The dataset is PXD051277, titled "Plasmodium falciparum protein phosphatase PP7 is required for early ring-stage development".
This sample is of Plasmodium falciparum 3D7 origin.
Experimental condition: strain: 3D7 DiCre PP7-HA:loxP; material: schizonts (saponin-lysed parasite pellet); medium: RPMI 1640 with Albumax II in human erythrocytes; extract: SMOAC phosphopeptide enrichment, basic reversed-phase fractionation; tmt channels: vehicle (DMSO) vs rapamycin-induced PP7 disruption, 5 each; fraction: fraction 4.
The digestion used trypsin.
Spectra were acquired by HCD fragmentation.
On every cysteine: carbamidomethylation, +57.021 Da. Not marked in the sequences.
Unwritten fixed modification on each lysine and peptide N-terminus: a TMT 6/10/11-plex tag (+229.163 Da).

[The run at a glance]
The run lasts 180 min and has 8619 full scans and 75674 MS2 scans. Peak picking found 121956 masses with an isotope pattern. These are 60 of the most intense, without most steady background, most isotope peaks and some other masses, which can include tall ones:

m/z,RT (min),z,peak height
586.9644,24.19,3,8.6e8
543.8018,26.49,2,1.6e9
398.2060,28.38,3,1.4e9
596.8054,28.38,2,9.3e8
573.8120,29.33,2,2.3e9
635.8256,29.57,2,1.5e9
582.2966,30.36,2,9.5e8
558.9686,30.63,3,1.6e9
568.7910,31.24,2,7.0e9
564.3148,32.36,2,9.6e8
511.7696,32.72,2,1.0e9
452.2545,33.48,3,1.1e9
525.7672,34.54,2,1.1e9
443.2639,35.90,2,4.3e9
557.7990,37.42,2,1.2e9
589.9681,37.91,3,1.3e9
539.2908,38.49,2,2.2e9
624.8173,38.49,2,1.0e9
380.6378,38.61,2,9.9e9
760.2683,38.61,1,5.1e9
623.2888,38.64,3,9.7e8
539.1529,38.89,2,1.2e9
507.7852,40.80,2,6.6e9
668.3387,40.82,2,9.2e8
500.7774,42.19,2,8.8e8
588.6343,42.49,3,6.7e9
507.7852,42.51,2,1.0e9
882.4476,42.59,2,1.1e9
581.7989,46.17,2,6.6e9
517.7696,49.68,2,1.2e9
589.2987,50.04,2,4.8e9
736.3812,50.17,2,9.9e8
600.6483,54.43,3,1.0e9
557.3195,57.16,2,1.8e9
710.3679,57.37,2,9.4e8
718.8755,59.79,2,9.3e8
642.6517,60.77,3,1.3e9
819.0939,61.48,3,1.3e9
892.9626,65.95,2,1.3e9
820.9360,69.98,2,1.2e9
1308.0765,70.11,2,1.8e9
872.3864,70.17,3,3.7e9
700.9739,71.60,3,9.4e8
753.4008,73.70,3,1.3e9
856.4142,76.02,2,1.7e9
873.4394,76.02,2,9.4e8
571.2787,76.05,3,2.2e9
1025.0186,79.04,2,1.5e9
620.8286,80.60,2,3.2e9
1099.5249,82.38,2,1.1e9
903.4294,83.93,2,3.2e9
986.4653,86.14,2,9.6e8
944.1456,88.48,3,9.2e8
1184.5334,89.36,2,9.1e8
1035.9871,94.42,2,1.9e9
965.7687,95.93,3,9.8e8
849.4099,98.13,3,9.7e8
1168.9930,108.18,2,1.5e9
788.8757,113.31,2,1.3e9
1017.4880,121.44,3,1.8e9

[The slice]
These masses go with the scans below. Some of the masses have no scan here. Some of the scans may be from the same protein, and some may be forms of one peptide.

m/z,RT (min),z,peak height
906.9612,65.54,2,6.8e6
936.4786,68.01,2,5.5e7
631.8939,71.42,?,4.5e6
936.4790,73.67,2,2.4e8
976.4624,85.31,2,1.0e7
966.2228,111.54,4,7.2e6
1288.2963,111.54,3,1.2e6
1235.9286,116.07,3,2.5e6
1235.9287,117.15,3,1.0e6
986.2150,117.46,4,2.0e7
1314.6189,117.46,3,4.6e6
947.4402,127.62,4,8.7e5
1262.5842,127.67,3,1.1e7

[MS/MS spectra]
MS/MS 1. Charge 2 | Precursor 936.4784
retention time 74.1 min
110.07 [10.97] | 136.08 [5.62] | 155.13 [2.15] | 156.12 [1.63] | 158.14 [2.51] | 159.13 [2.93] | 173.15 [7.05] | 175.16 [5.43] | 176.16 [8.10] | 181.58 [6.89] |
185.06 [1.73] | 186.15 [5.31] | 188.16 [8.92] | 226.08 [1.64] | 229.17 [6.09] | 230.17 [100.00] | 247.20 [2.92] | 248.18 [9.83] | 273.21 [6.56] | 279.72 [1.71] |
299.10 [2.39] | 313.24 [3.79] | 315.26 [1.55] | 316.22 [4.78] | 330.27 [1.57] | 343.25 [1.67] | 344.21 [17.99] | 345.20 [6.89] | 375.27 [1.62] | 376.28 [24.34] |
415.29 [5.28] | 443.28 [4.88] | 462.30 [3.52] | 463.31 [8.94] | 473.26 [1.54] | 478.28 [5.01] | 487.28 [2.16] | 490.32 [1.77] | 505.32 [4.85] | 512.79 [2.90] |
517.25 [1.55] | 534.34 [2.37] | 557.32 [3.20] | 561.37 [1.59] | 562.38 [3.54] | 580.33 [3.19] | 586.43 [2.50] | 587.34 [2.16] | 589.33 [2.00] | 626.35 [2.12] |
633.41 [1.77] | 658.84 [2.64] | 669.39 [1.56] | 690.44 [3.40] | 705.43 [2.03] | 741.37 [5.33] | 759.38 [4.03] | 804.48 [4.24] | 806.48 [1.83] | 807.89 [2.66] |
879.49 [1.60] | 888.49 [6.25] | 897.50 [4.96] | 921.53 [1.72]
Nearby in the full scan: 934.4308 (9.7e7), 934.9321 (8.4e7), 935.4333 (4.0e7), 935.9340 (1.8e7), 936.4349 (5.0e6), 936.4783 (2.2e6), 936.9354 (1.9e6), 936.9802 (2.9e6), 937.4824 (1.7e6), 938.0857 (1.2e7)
Proposed peptide: NVNS(ph)DINTSIEK, moderate; NVNSDINT(ph)SIEK, very weak
Positional isomers that this scan does not fully resolve.
Source protein: CSC1-like protein, putative (PF3D7_1250200, Q8I4T2)
Fragment matches, assuming the first: y1 376.28 | y2 505.32 | y4 705.43 | y5 806.48 | b1 344.21 | b2 443.28 | b3 557.32 | b4-H3PO4 626.35 | b5-H3PO4 741.37 | a1 316.22 | a2 415.29 | intact tag 230.17

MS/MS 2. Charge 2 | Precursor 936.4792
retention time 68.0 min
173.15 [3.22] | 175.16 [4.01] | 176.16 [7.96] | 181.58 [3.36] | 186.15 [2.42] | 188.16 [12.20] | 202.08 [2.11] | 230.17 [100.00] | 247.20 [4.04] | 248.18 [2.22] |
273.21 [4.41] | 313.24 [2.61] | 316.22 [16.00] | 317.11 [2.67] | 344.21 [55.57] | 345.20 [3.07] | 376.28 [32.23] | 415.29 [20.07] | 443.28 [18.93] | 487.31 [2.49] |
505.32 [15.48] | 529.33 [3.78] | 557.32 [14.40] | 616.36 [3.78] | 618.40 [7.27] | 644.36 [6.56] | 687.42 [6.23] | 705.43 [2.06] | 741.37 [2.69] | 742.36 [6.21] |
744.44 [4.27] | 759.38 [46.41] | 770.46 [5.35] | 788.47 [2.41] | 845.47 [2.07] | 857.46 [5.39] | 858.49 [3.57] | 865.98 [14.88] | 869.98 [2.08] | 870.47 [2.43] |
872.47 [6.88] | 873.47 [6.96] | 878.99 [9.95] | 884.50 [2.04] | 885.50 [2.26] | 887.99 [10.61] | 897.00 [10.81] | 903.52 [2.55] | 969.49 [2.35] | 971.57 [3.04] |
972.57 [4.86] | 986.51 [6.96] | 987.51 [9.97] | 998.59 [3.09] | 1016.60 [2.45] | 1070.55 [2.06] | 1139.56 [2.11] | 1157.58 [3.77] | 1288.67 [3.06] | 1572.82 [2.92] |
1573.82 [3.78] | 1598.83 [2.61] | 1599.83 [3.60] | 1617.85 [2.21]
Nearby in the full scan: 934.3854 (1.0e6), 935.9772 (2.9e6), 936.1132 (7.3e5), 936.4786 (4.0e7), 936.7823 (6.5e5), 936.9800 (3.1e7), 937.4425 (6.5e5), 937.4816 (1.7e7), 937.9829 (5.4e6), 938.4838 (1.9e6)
Proposed peptide: NVNSDINT(ph)SIEK, weak; NVNSDINTS(ph)IEK, weak
Positional isomers that this scan does not fully resolve.
Source protein: CSC1-like protein, putative (PF3D7_1250200, Q8I4T2)
Fragment matches, assuming the first: y1 376.28 | y2 505.32 | y3 618.40 | y4 705.43 | b1 344.21 | b2 443.28 | b3 557.32 | b4 644.36 | b5 759.38 | b6 872.47 | b7 986.51 | y2-H2O 487.31 | y4-H2O 687.42 | y5-H3PO4 788.47 | b5-H2O 741.37 | b5-NH3 742.36 | b7-NH3 969.49 | a1 316.22 | a2 415.29 | a3 529.33 | a4 616.36 | int NS 202.08 | int NSD 317.11 | intact tag 230.17 | b6 iso1 873.47

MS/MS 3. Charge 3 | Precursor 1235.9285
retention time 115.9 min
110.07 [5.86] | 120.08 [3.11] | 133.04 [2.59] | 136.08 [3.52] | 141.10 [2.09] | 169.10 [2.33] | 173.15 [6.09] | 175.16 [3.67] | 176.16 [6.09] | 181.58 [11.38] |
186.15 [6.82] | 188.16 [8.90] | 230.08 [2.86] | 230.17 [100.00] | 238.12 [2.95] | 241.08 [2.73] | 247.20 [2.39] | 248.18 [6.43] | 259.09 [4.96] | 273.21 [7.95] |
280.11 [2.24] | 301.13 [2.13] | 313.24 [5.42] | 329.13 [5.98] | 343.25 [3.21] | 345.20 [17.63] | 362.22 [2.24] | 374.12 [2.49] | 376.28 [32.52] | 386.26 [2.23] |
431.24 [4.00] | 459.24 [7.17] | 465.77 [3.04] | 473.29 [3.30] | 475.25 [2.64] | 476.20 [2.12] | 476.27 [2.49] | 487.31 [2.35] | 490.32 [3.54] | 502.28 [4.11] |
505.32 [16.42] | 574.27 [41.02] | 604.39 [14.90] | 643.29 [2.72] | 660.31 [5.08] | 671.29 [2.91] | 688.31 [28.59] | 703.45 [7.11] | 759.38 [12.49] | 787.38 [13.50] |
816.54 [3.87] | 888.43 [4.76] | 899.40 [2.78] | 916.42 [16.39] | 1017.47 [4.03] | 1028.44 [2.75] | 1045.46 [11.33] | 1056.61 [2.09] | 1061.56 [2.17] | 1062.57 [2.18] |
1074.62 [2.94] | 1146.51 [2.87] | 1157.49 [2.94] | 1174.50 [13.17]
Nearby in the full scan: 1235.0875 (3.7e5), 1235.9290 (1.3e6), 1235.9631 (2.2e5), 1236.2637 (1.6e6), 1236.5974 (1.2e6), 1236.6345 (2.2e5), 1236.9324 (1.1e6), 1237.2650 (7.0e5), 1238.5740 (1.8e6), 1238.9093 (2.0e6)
Proposed peptide: DNDNVEEEPACFLKDT(ph)TDEELVVEK, weak; DNDNVEEEPACFLKDTT(ph)DEELVVEK, weak
Positional isomers that this scan does not fully resolve.
Source protein: CSC1-like protein, putative (PF3D7_1250200, Q8I4T2)
Fragment matches, assuming the first: y1 376.28 | y2 505.32 | y3 604.39 | y4 703.45 | y5 816.54 | y6++ 473.29 | y7 1074.62 | b1 345.20 | b2 459.24 | b3 574.27 | b4 688.31 | b5 787.38 | b6 916.42 | b7 1045.46 | b8 1174.50 | y2-H2O 487.31 | y7-H2O 1056.61 | b4-NH3 671.29 | b6-NH3 899.40 | b7-NH3 1028.44 | b8-NH3 1157.49 | a2 431.24 | a4 660.31 | a5 759.38 | a6 888.43 | a7 1017.47 | a8 1146.51 | int PA-CO 141.10 | int PA 169.10 | int ND 230.08 | int EE-H2O 241.08 | int EE 259.09 | int PAC 329.13 | int DEE 374.12 | int PACF 476.20 | immonium F 120.08 | immonium C(cam) 133.04 | intact tag 230.17

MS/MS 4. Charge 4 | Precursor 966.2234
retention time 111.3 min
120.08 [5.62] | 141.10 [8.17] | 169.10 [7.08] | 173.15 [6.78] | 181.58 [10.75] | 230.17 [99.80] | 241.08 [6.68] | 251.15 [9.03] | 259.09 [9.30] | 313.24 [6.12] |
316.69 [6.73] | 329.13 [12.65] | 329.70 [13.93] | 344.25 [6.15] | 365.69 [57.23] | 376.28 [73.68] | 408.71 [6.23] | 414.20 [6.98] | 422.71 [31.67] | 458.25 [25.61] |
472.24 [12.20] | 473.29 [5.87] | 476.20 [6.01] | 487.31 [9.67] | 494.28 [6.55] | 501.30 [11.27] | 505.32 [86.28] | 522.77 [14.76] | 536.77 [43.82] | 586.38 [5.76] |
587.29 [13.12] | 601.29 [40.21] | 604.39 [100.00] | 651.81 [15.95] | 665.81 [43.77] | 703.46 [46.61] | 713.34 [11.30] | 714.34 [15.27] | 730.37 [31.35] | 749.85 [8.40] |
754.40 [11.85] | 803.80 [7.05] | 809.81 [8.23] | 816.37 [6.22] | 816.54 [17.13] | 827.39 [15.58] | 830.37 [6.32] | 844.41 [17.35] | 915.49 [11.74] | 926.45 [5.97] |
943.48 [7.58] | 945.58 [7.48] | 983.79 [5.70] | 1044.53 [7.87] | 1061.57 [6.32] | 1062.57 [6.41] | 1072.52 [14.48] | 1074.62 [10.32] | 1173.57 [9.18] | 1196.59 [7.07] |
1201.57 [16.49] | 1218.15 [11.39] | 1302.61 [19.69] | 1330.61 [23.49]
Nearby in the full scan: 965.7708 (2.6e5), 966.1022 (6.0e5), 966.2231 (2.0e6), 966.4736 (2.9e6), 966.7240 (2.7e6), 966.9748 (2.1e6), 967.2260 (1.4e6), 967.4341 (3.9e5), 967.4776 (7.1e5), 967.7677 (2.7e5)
Proposed peptide: RDNDNVEEEPACFLKDT(ph)TDEELVVEK, weak; RDNDNVEEEPACFLKDTT(ph)DEELVVEK, weak
Positional isomers that this scan does not fully resolve.
Source protein: CSC1-like protein, putative (PF3D7_1250200, Q8I4T2)
Fragment matches, assuming the first: y1 376.28 | y2 505.32 | y3 604.39 | y4 703.46 | y5 816.54 | y6 945.58 | y6++ 473.29 | y7 1074.62 | b2 501.30 | b2++ 251.15 | b4 730.37 | b4++ 365.69 | b5 844.41 | b5++ 422.71 | b6 943.48 | b6++ 472.24 | b7 1072.52 | b7++ 536.77 | b8 1201.57 | b8++ 601.29 | b9 1330.61 | b9++ 665.81 | b10++ 714.34 | b11++ 749.85 | y2-H2O 487.31 | y3-H2O 586.38 | b4-NH3 713.34 | b5-NH3 827.39 | b5-NH3++ 414.20 | b6-NH3 926.45 | a6 915.49 | a7 1044.53 | a8 1173.57 | a9 1302.61 | int PA-CO 141.10 | int PA 169.10 | int EE-H2O 241.08 | int EE 259.09 | int PAC 329.13 | int PACF 476.20 | immonium F 120.08 | intact tag 230.17

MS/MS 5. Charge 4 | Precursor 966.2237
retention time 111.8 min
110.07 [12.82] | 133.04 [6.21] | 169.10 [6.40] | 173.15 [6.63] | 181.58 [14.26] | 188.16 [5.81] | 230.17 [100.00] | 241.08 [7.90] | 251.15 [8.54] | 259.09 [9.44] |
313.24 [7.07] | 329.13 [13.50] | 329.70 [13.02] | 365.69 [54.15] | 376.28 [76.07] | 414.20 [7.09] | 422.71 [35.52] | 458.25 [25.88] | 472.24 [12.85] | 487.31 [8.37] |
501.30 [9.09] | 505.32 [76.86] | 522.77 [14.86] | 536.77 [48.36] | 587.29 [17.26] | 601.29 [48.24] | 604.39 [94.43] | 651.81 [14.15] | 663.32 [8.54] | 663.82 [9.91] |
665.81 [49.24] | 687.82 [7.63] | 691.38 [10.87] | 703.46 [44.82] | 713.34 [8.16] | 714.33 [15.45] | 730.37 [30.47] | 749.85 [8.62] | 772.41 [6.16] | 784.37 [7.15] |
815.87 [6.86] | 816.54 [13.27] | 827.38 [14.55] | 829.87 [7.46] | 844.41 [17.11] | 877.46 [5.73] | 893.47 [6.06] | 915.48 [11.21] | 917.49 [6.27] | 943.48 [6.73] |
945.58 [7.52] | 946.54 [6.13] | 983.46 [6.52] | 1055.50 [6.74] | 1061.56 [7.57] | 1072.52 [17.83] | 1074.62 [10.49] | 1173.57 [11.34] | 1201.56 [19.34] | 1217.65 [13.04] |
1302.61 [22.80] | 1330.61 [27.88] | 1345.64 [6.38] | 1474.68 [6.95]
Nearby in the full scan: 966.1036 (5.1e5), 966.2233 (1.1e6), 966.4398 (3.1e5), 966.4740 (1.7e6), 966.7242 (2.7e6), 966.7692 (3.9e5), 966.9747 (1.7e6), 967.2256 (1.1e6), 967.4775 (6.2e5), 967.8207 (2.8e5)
Proposed peptide: RDNDNVEEEPACFLKDT(ph)TDEELVVEK, weak; RDNDNVEEEPACFLKDTT(ph)DEELVVEK, weak
Positional isomers that this scan does not fully resolve.
Source protein: CSC1-like protein, putative (PF3D7_1250200, Q8I4T2)
Fragment matches, assuming the first: y1 376.28 | y2 505.32 | y3 604.39 | y4 703.46 | y5 816.54 | y6 945.58 | y7 1074.62 | b2 501.30 | b2++ 251.15 | b4 730.37 | b4++ 365.69 | b5 844.41 | b5++ 422.71 | b6 943.48 | b6++ 472.24 | b7 1072.52 | b7++ 536.77 | b8 1201.56 | b8++ 601.29 | b9 1330.61 | b9++ 665.81 | b10++ 714.33 | b11++ 749.85 | b12++ 829.87 | y2-H2O 487.31 | y17-H3PO4++ 1217.65 | b4-NH3 713.34 | b5-NH3 827.38 | b5-NH3++ 414.20 | b7-NH3 1055.50 | b19-H3PO4++ 1345.64 | b21-H3PO4++ 1474.68 | a6 915.48 | a8 1173.57 | a9 1302.61 | int PA 169.10 | int EE-H2O 241.08 | int EE 259.09 | int PAC 329.13 | int PACFLK 946.54 | immonium C(cam) 133.04 | intact tag 230.17

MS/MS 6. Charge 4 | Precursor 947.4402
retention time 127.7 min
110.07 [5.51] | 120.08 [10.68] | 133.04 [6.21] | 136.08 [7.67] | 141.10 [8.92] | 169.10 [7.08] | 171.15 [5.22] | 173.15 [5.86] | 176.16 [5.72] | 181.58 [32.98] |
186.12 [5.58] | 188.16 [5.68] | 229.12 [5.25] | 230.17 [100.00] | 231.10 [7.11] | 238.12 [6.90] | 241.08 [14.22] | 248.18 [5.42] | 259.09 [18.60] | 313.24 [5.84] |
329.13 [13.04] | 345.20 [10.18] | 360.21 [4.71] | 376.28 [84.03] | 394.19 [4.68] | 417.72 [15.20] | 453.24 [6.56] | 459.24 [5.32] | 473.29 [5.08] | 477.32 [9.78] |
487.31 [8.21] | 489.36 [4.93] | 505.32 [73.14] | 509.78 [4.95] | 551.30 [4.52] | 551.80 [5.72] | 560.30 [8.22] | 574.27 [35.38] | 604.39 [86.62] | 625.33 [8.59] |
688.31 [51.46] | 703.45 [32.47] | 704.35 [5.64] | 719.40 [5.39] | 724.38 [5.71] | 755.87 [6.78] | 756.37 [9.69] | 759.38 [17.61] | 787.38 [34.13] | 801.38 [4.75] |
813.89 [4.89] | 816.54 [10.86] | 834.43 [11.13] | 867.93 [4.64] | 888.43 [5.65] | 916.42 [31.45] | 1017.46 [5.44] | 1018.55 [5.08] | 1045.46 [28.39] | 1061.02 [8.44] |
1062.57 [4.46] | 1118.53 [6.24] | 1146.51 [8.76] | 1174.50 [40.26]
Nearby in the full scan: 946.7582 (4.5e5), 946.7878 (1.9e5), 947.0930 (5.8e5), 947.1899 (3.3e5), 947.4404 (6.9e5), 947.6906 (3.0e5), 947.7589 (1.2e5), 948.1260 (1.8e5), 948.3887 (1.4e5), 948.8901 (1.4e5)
Proposed peptide: DNDNVEEEPACFLKDT(ph)T(ph)DEELVVEK with an M+1 precursor, very strong
Source protein: CSC1-like protein, putative (PF3D7_1250200, Q8I4T2)
Fragment matches: y1 376.28 | y2 505.32 | y3 604.39 | y4 703.45 | y5 816.54 | y6++ 473.29 | b1 345.20 | b2 459.24 | b3 574.27 | b4 688.31 | b5 787.38 | b6 916.42 | b7 1045.46 | b8 1174.50 | y2-H2O 487.31 | a5 759.38 | a6 888.43 | a8 1146.51 | int PA-CO 141.10 | int PA 169.10 | int VE 229.12 | int EE-CO 231.10 | int EE-H2O 241.08 | int EE 259.09 | int PAC 329.13 | immonium F 120.08 | immonium C(cam) 133.04 | intact tag 230.17

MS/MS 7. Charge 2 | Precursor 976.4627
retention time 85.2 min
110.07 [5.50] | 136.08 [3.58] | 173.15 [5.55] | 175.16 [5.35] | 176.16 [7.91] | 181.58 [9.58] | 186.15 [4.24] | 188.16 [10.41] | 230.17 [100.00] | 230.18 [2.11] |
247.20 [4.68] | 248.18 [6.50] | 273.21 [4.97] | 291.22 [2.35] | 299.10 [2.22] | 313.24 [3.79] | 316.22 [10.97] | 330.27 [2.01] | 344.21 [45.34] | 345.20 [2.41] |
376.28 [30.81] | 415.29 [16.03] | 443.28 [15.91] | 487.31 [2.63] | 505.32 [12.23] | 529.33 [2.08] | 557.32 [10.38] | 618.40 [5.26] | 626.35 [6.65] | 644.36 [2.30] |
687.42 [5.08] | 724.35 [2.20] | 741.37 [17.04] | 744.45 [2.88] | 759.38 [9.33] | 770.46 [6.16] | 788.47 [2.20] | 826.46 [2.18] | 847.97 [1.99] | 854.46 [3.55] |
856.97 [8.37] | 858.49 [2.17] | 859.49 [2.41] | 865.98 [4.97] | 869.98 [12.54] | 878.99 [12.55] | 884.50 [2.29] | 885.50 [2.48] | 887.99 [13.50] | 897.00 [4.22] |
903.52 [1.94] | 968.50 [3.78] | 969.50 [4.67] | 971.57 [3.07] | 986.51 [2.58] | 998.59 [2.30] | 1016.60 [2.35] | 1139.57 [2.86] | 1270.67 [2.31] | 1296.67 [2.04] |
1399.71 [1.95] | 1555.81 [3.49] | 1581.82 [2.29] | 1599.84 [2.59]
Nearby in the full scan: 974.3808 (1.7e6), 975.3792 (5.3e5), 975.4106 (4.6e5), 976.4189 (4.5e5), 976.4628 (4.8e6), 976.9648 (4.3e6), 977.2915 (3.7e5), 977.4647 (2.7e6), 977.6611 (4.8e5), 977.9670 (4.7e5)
Proposed peptide: NVNSDINT(ph)S(ph)IEK, moderate; NVNS(ph)DINTS(ph)IEK, very weak
Positional isomers that this scan does not fully resolve.
Source protein: CSC1-like protein, putative (PF3D7_1250200, Q8I4T2)
Fragment matches, assuming the first: y1 376.28 | y2 505.32 | y3 618.40 | b1 344.21 | b2 443.28 | b3 557.32 | b4 644.36 | b5 759.38 | b7 986.51 | y2-H2O 487.31 | y4-H3PO4 687.42 | b4-H2O 626.35 | b5-H2O 741.37 | b6-H2O 854.46 | b7-H2O 968.50 | a1 316.22 | a2 415.29 | a3 529.33 | intact tag 230.17

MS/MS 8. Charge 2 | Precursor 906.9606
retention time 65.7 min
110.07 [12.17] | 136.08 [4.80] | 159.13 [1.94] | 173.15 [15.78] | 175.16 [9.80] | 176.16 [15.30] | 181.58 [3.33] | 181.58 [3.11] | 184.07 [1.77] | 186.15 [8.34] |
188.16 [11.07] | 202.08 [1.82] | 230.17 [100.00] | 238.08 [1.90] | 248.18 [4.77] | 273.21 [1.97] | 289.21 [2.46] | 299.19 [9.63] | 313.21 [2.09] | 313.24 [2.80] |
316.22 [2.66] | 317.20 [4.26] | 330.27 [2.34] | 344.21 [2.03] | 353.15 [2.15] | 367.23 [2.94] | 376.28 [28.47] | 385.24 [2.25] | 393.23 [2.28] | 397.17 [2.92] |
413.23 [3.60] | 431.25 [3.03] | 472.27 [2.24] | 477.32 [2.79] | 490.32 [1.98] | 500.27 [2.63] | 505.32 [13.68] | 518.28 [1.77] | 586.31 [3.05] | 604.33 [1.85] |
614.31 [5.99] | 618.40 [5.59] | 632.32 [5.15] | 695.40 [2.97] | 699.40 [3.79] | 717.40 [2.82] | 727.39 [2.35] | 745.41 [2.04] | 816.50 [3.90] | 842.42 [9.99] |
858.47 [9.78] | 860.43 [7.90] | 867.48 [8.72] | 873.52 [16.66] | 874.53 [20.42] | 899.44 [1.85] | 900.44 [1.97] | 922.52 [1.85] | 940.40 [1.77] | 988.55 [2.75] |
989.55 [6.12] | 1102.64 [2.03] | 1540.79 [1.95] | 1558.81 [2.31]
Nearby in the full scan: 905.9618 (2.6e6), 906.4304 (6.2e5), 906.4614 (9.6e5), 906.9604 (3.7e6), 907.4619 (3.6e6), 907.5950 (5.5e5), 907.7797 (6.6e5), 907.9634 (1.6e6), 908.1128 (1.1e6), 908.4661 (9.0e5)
Proposed peptide: SNS(ph)NIDGPTIEK, strong; S(ph)NSNIDGPTIEK, very weak
Positional isomers that this scan does not fully resolve.
Source protein: Protein FAM136A (PF3D7_0213700, O96217)
Fragment matches, assuming the first: y1 376.28 | y2 505.32 | y3 618.40 | y5 816.50 | y6 873.52 | y7 988.55 | b1 317.20 | b2 431.25 | b6 940.40 | b2-H2O 413.23 | b3-H3PO4 500.27 | b4-H3PO4 614.31 | b5-H3PO4 727.39 | b6-H3PO4 842.42 | b7-H3PO4 899.44 | a1 289.21 | intact tag 230.17 | b7-H3PO4 iso1 900.44

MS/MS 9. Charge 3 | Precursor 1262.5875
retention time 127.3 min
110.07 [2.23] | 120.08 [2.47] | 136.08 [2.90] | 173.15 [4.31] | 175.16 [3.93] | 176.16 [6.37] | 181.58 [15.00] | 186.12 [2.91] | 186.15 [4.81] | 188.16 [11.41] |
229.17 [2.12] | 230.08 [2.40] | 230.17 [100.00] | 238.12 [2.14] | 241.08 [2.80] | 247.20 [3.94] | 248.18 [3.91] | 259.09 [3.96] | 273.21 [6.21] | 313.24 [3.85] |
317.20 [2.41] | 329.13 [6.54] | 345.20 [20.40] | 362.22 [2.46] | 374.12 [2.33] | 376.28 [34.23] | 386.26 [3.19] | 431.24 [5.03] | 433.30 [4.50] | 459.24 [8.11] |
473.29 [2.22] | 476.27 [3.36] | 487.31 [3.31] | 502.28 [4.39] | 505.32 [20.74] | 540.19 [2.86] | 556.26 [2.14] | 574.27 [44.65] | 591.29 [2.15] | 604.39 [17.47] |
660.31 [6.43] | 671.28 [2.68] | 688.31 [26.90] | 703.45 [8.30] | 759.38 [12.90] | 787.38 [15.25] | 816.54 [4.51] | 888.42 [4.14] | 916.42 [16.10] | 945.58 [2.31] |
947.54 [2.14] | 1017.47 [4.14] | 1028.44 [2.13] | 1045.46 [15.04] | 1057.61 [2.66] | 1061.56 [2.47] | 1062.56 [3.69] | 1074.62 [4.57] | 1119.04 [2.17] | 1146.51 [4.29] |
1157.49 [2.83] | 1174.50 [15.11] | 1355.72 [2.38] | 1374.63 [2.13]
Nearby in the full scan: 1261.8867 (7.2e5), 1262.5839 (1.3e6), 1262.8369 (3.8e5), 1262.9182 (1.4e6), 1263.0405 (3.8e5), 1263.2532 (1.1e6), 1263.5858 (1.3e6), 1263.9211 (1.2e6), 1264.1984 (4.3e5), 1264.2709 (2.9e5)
Proposed peptide: DNDNVEEEPACFLKDT(ph)T(ph)DEELVVEK, very strong
Source protein: CSC1-like protein, putative (PF3D7_1250200, Q8I4T2)
Fragment matches: y1 376.28 | y2 505.32 | y3 604.39 | y4 703.45 | y5 816.54 | y6 945.58 | y6++ 473.29 | y7 1074.62 | b1 345.20 | b2 459.24 | b3 574.27 | b4 688.31 | b5 787.38 | b6 916.42 | b7 1045.46 | b8 1174.50 | y2-H2O 487.31 | b3-H2O 556.26 | b4-NH3 671.28 | b7-NH3 1028.44 | b8-NH3 1157.49 | a1 317.20 | a2 431.24 | a4 660.31 | a5 759.38 | a6 888.42 | a7 1017.47 | a8 1146.51 | int ND 230.08 | int EE-H2O 241.08 | int EE 259.09 | int PAC 329.13 | int DEE 374.12 | immonium F 120.08 | intact tag 230.17

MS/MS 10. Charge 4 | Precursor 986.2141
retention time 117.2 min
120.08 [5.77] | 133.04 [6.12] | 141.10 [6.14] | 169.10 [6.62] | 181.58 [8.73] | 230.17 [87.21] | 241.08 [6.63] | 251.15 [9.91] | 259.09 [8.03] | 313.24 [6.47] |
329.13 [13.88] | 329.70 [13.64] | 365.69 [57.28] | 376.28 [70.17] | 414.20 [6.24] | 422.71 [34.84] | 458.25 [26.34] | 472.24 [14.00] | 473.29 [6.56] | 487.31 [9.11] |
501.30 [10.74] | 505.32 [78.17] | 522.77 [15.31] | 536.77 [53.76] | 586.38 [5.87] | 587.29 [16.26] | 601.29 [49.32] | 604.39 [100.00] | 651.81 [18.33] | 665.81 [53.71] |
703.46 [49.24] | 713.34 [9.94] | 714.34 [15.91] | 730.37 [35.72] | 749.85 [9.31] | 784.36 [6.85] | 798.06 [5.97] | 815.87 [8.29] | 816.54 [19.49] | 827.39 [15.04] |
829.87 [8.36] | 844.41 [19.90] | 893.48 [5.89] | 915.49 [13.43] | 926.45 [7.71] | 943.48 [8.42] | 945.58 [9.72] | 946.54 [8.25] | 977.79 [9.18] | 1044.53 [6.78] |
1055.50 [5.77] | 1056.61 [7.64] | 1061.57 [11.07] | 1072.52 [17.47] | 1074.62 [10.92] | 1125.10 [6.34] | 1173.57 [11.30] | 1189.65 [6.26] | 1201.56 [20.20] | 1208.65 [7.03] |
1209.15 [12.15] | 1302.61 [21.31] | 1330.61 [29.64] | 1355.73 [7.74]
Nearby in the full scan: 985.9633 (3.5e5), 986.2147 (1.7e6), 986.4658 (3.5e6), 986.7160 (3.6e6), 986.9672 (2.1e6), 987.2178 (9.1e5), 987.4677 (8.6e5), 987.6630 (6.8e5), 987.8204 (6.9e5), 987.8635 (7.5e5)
Compared with scan 9, this peptide measures about 156.09 Da heavier. The peaks in common include that scan's y1, y2, y3, y4, y5, y6, y6++ and y7. Moved by the same mass: that scan's b3 to 730.37 (b4 here), b4 to 844.41 (b5 here), b5 to 943.48 (b6 here), b6 to 1072.52 (b7 here), b7 to 1201.56 (b8 here).
Proposed peptide: RDNDNVEEEPACFLKDT(ph)T(ph)DEELVVEK, very strong
Source protein: CSC1-like protein, putative (PF3D7_1250200, Q8I4T2)
Fragment matches: y1 376.28 | y2 505.32 | y3 604.39 | y4 703.46 | y5 816.54 | y6 945.58 | y6++ 473.29 | y7 1074.62 | y8 1189.65 | b2 501.30 | b2++ 251.15 | b4 730.37 | b4++ 365.69 | b5 844.41 | b5++ 422.71 | b6 943.48 | b6++ 472.24 | b7 1072.52 | b7++ 536.77 | b8 1201.56 | b8++ 601.29 | b9 1330.61 | b9++ 665.81 | b10++ 714.34 | b11++ 749.85 | b12++ 829.87 | y2-H2O 487.31 | y3-H2O 586.38 | y7-H2O 1056.61 | b4-NH3 713.34 | b5-NH3 827.39 | b5-NH3++ 414.20 | b6-NH3 926.45 | b7-NH3 1055.50 | a6 915.49 | a7 1044.53 | a8 1173.57 | a9 1302.61 | int PA-CO 141.10 | int PA 169.10 | int EE-H2O 241.08 | int EE 259.09 | int PAC 329.13 | int PACFLK 946.54 | immonium F 120.08 | immonium C(cam) 133.04 | intact tag 230.17

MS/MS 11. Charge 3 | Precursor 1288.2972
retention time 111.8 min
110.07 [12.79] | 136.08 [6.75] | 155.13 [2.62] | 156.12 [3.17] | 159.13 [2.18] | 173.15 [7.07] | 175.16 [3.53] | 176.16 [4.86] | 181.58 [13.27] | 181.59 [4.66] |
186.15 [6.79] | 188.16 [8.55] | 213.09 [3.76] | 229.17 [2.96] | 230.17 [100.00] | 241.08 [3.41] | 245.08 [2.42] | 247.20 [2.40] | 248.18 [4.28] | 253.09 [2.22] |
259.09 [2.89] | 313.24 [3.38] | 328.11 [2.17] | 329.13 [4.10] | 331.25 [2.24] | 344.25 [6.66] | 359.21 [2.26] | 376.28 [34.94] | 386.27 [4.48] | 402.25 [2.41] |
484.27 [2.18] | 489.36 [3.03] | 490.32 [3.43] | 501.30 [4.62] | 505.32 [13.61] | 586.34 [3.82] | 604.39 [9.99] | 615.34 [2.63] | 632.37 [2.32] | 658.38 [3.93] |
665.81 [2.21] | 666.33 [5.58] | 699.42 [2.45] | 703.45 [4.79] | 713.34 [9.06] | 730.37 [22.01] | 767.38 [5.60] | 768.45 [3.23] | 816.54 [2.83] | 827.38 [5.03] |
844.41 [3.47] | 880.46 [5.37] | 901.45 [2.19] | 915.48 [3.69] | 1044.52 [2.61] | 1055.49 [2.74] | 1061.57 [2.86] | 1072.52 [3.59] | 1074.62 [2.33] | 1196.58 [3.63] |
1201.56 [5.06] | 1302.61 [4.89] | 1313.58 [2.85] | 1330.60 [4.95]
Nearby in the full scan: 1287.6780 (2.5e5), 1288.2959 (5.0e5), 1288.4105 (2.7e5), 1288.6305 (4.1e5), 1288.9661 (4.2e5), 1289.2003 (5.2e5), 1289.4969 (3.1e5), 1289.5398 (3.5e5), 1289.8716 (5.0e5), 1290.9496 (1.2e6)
Proposed peptide: RDNDNVEEEPACFLKDT(ph)TDEELVVEK with an M+1 precursor, weak; RDNDNVEEEPACFLKDTT(ph)DEELVVEK with an M+1 precursor, weak
Positional isomers that this scan does not fully resolve.
Source protein: CSC1-like protein, putative (PF3D7_1250200, Q8I4T2)
Fragment matches, assuming the first: y1 376.28 | y2 505.32 | y3 604.39 | y4 703.45 | y5 816.54 | y7 1074.62 | b1 386.27 | b2 501.30 | b3 615.34 | b4 730.37 | b5 844.41 | b7 1072.52 | b8 1201.56 | b9 1330.60 | b9++ 665.81 | b2-NH3 484.27 | b4-NH3 713.34 | b5-NH3 827.38 | b7-NH3 1055.49 | b9-NH3 1313.58 | a7 1044.52 | a9 1302.61 | int PAC 329.13 | intact tag 230.17

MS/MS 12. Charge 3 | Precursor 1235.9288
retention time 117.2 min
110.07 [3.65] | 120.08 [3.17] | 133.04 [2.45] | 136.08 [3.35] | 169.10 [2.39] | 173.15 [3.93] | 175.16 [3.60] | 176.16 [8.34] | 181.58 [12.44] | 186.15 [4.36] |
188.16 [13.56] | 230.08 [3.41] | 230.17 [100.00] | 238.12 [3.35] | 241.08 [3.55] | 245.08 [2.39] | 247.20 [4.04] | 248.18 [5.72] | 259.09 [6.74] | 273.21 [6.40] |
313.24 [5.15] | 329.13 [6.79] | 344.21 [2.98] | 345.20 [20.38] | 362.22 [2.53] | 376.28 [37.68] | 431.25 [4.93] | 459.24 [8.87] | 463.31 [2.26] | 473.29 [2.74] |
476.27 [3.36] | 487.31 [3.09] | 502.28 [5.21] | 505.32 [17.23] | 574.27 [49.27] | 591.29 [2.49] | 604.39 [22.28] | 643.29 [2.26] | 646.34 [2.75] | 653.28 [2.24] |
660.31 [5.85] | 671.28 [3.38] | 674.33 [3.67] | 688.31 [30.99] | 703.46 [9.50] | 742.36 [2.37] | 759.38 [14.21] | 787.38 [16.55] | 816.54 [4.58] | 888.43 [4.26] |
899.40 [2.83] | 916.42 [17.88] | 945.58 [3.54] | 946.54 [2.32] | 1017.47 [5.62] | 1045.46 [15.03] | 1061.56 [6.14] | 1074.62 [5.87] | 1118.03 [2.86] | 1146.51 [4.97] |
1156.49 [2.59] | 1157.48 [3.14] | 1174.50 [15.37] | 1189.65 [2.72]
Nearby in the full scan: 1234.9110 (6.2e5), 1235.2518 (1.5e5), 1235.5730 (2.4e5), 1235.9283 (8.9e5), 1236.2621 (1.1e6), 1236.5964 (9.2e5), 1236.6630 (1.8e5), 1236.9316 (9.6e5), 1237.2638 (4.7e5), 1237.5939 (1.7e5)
Relative to scan 9, this peptide measures about 79.98 Da lighter. Recurring here: that scan's y1, y2, y3, y4, y5, y6, y6++ and y7.
Proposed peptide: DNDNVEEEPACFLKDT(ph)TDEELVVEK, weak; DNDNVEEEPACFLKDTT(ph)DEELVVEK, weak
Positional isomers that this scan does not fully resolve.
Source protein: CSC1-like protein, putative (PF3D7_1250200, Q8I4T2)
Fragment matches, assuming the first: y1 376.28 | y2 505.32 | y3 604.39 | y4 703.46 | y5 816.54 | y6 945.58 | y6++ 473.29 | y7 1074.62 | y8 1189.65 | b1 345.20 | b2 459.24 | b3 574.27 | b4 688.31 | b5 787.38 | b6 916.42 | b7 1045.46 | b8 1174.50 | b15++ 1118.03 | y2-H2O 487.31 | b4-NH3 671.28 | b6-NH3 899.40 | b8-H2O 1156.49 | b8-NH3 1157.48 | a2 431.25 | a4 660.31 | a5 759.38 | a6 888.43 | a7 1017.47 | a8 1146.51 | int PA 169.10 | int ND 230.08 | int EE-H2O 241.08 | int DE 245.08 | int EE 259.09 | int PAC 329.13 | int PACFLK 946.54 | immonium F 120.08 | immonium C(cam) 133.04 | intact tag 230.17

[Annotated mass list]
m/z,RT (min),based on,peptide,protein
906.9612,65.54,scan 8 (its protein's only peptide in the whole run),SNS(ph)NIDGPTIEK (site uncertain),Protein FAM136A (O96217) (rests on one peptide)
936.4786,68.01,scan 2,NVNSDINT(ph)SIEK (site uncertain),"CSC1-like protein, putative (Q8I4T2)"
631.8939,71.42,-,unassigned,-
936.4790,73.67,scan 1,NVNS(ph)DINTSIEK (site uncertain),"CSC1-like protein, putative (Q8I4T2)"
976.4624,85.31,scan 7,NVNSDINT(ph)S(ph)IEK (site uncertain),"CSC1-like protein, putative (Q8I4T2)"
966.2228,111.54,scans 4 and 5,RDNDNVEEEPACFLKDT(ph)TDEELVVEK (site uncertain),"CSC1-like protein, putative (Q8I4T2)"
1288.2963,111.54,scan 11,RDNDNVEEEPACFLKDT(ph)TDEELVVEK with an M+1 precursor (site uncertain),"CSC1-like protein, putative (Q8I4T2)"
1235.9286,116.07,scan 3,DNDNVEEEPACFLKDT(ph)TDEELVVEK (site uncertain),"CSC1-like protein, putative (Q8I4T2)"
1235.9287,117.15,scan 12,DNDNVEEEPACFLKDT(ph)TDEELVVEK (site uncertain),"CSC1-like protein, putative (Q8I4T2)"
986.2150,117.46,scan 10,RDNDNVEEEPACFLKDT(ph)T(ph)DEELVVEK,"CSC1-like protein, putative (Q8I4T2)"
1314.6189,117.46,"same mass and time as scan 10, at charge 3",RDNDNVEEEPACFLKDT(ph)T(ph)DEELVVEK,"CSC1-like protein, putative (Q8I4T2)"
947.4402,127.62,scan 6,DNDNVEEEPACFLKDT(ph)T(ph)DEELVVEK with an M+1 precursor,"CSC1-like protein, putative (Q8I4T2)"
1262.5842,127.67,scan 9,DNDNVEEEPACFLKDT(ph)T(ph)DEELVVEK,"CSC1-like protein, putative (Q8I4T2)"

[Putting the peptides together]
- Scans 1, 2, 3, 4, 5, 6, 7, 9, 10, 11 and 12: 3 peptides of CSC1-like protein, putative (PF3D7_1250200, Q8I4T2). These scans cover residues 388-399 and 509-534 of its 1039 residues.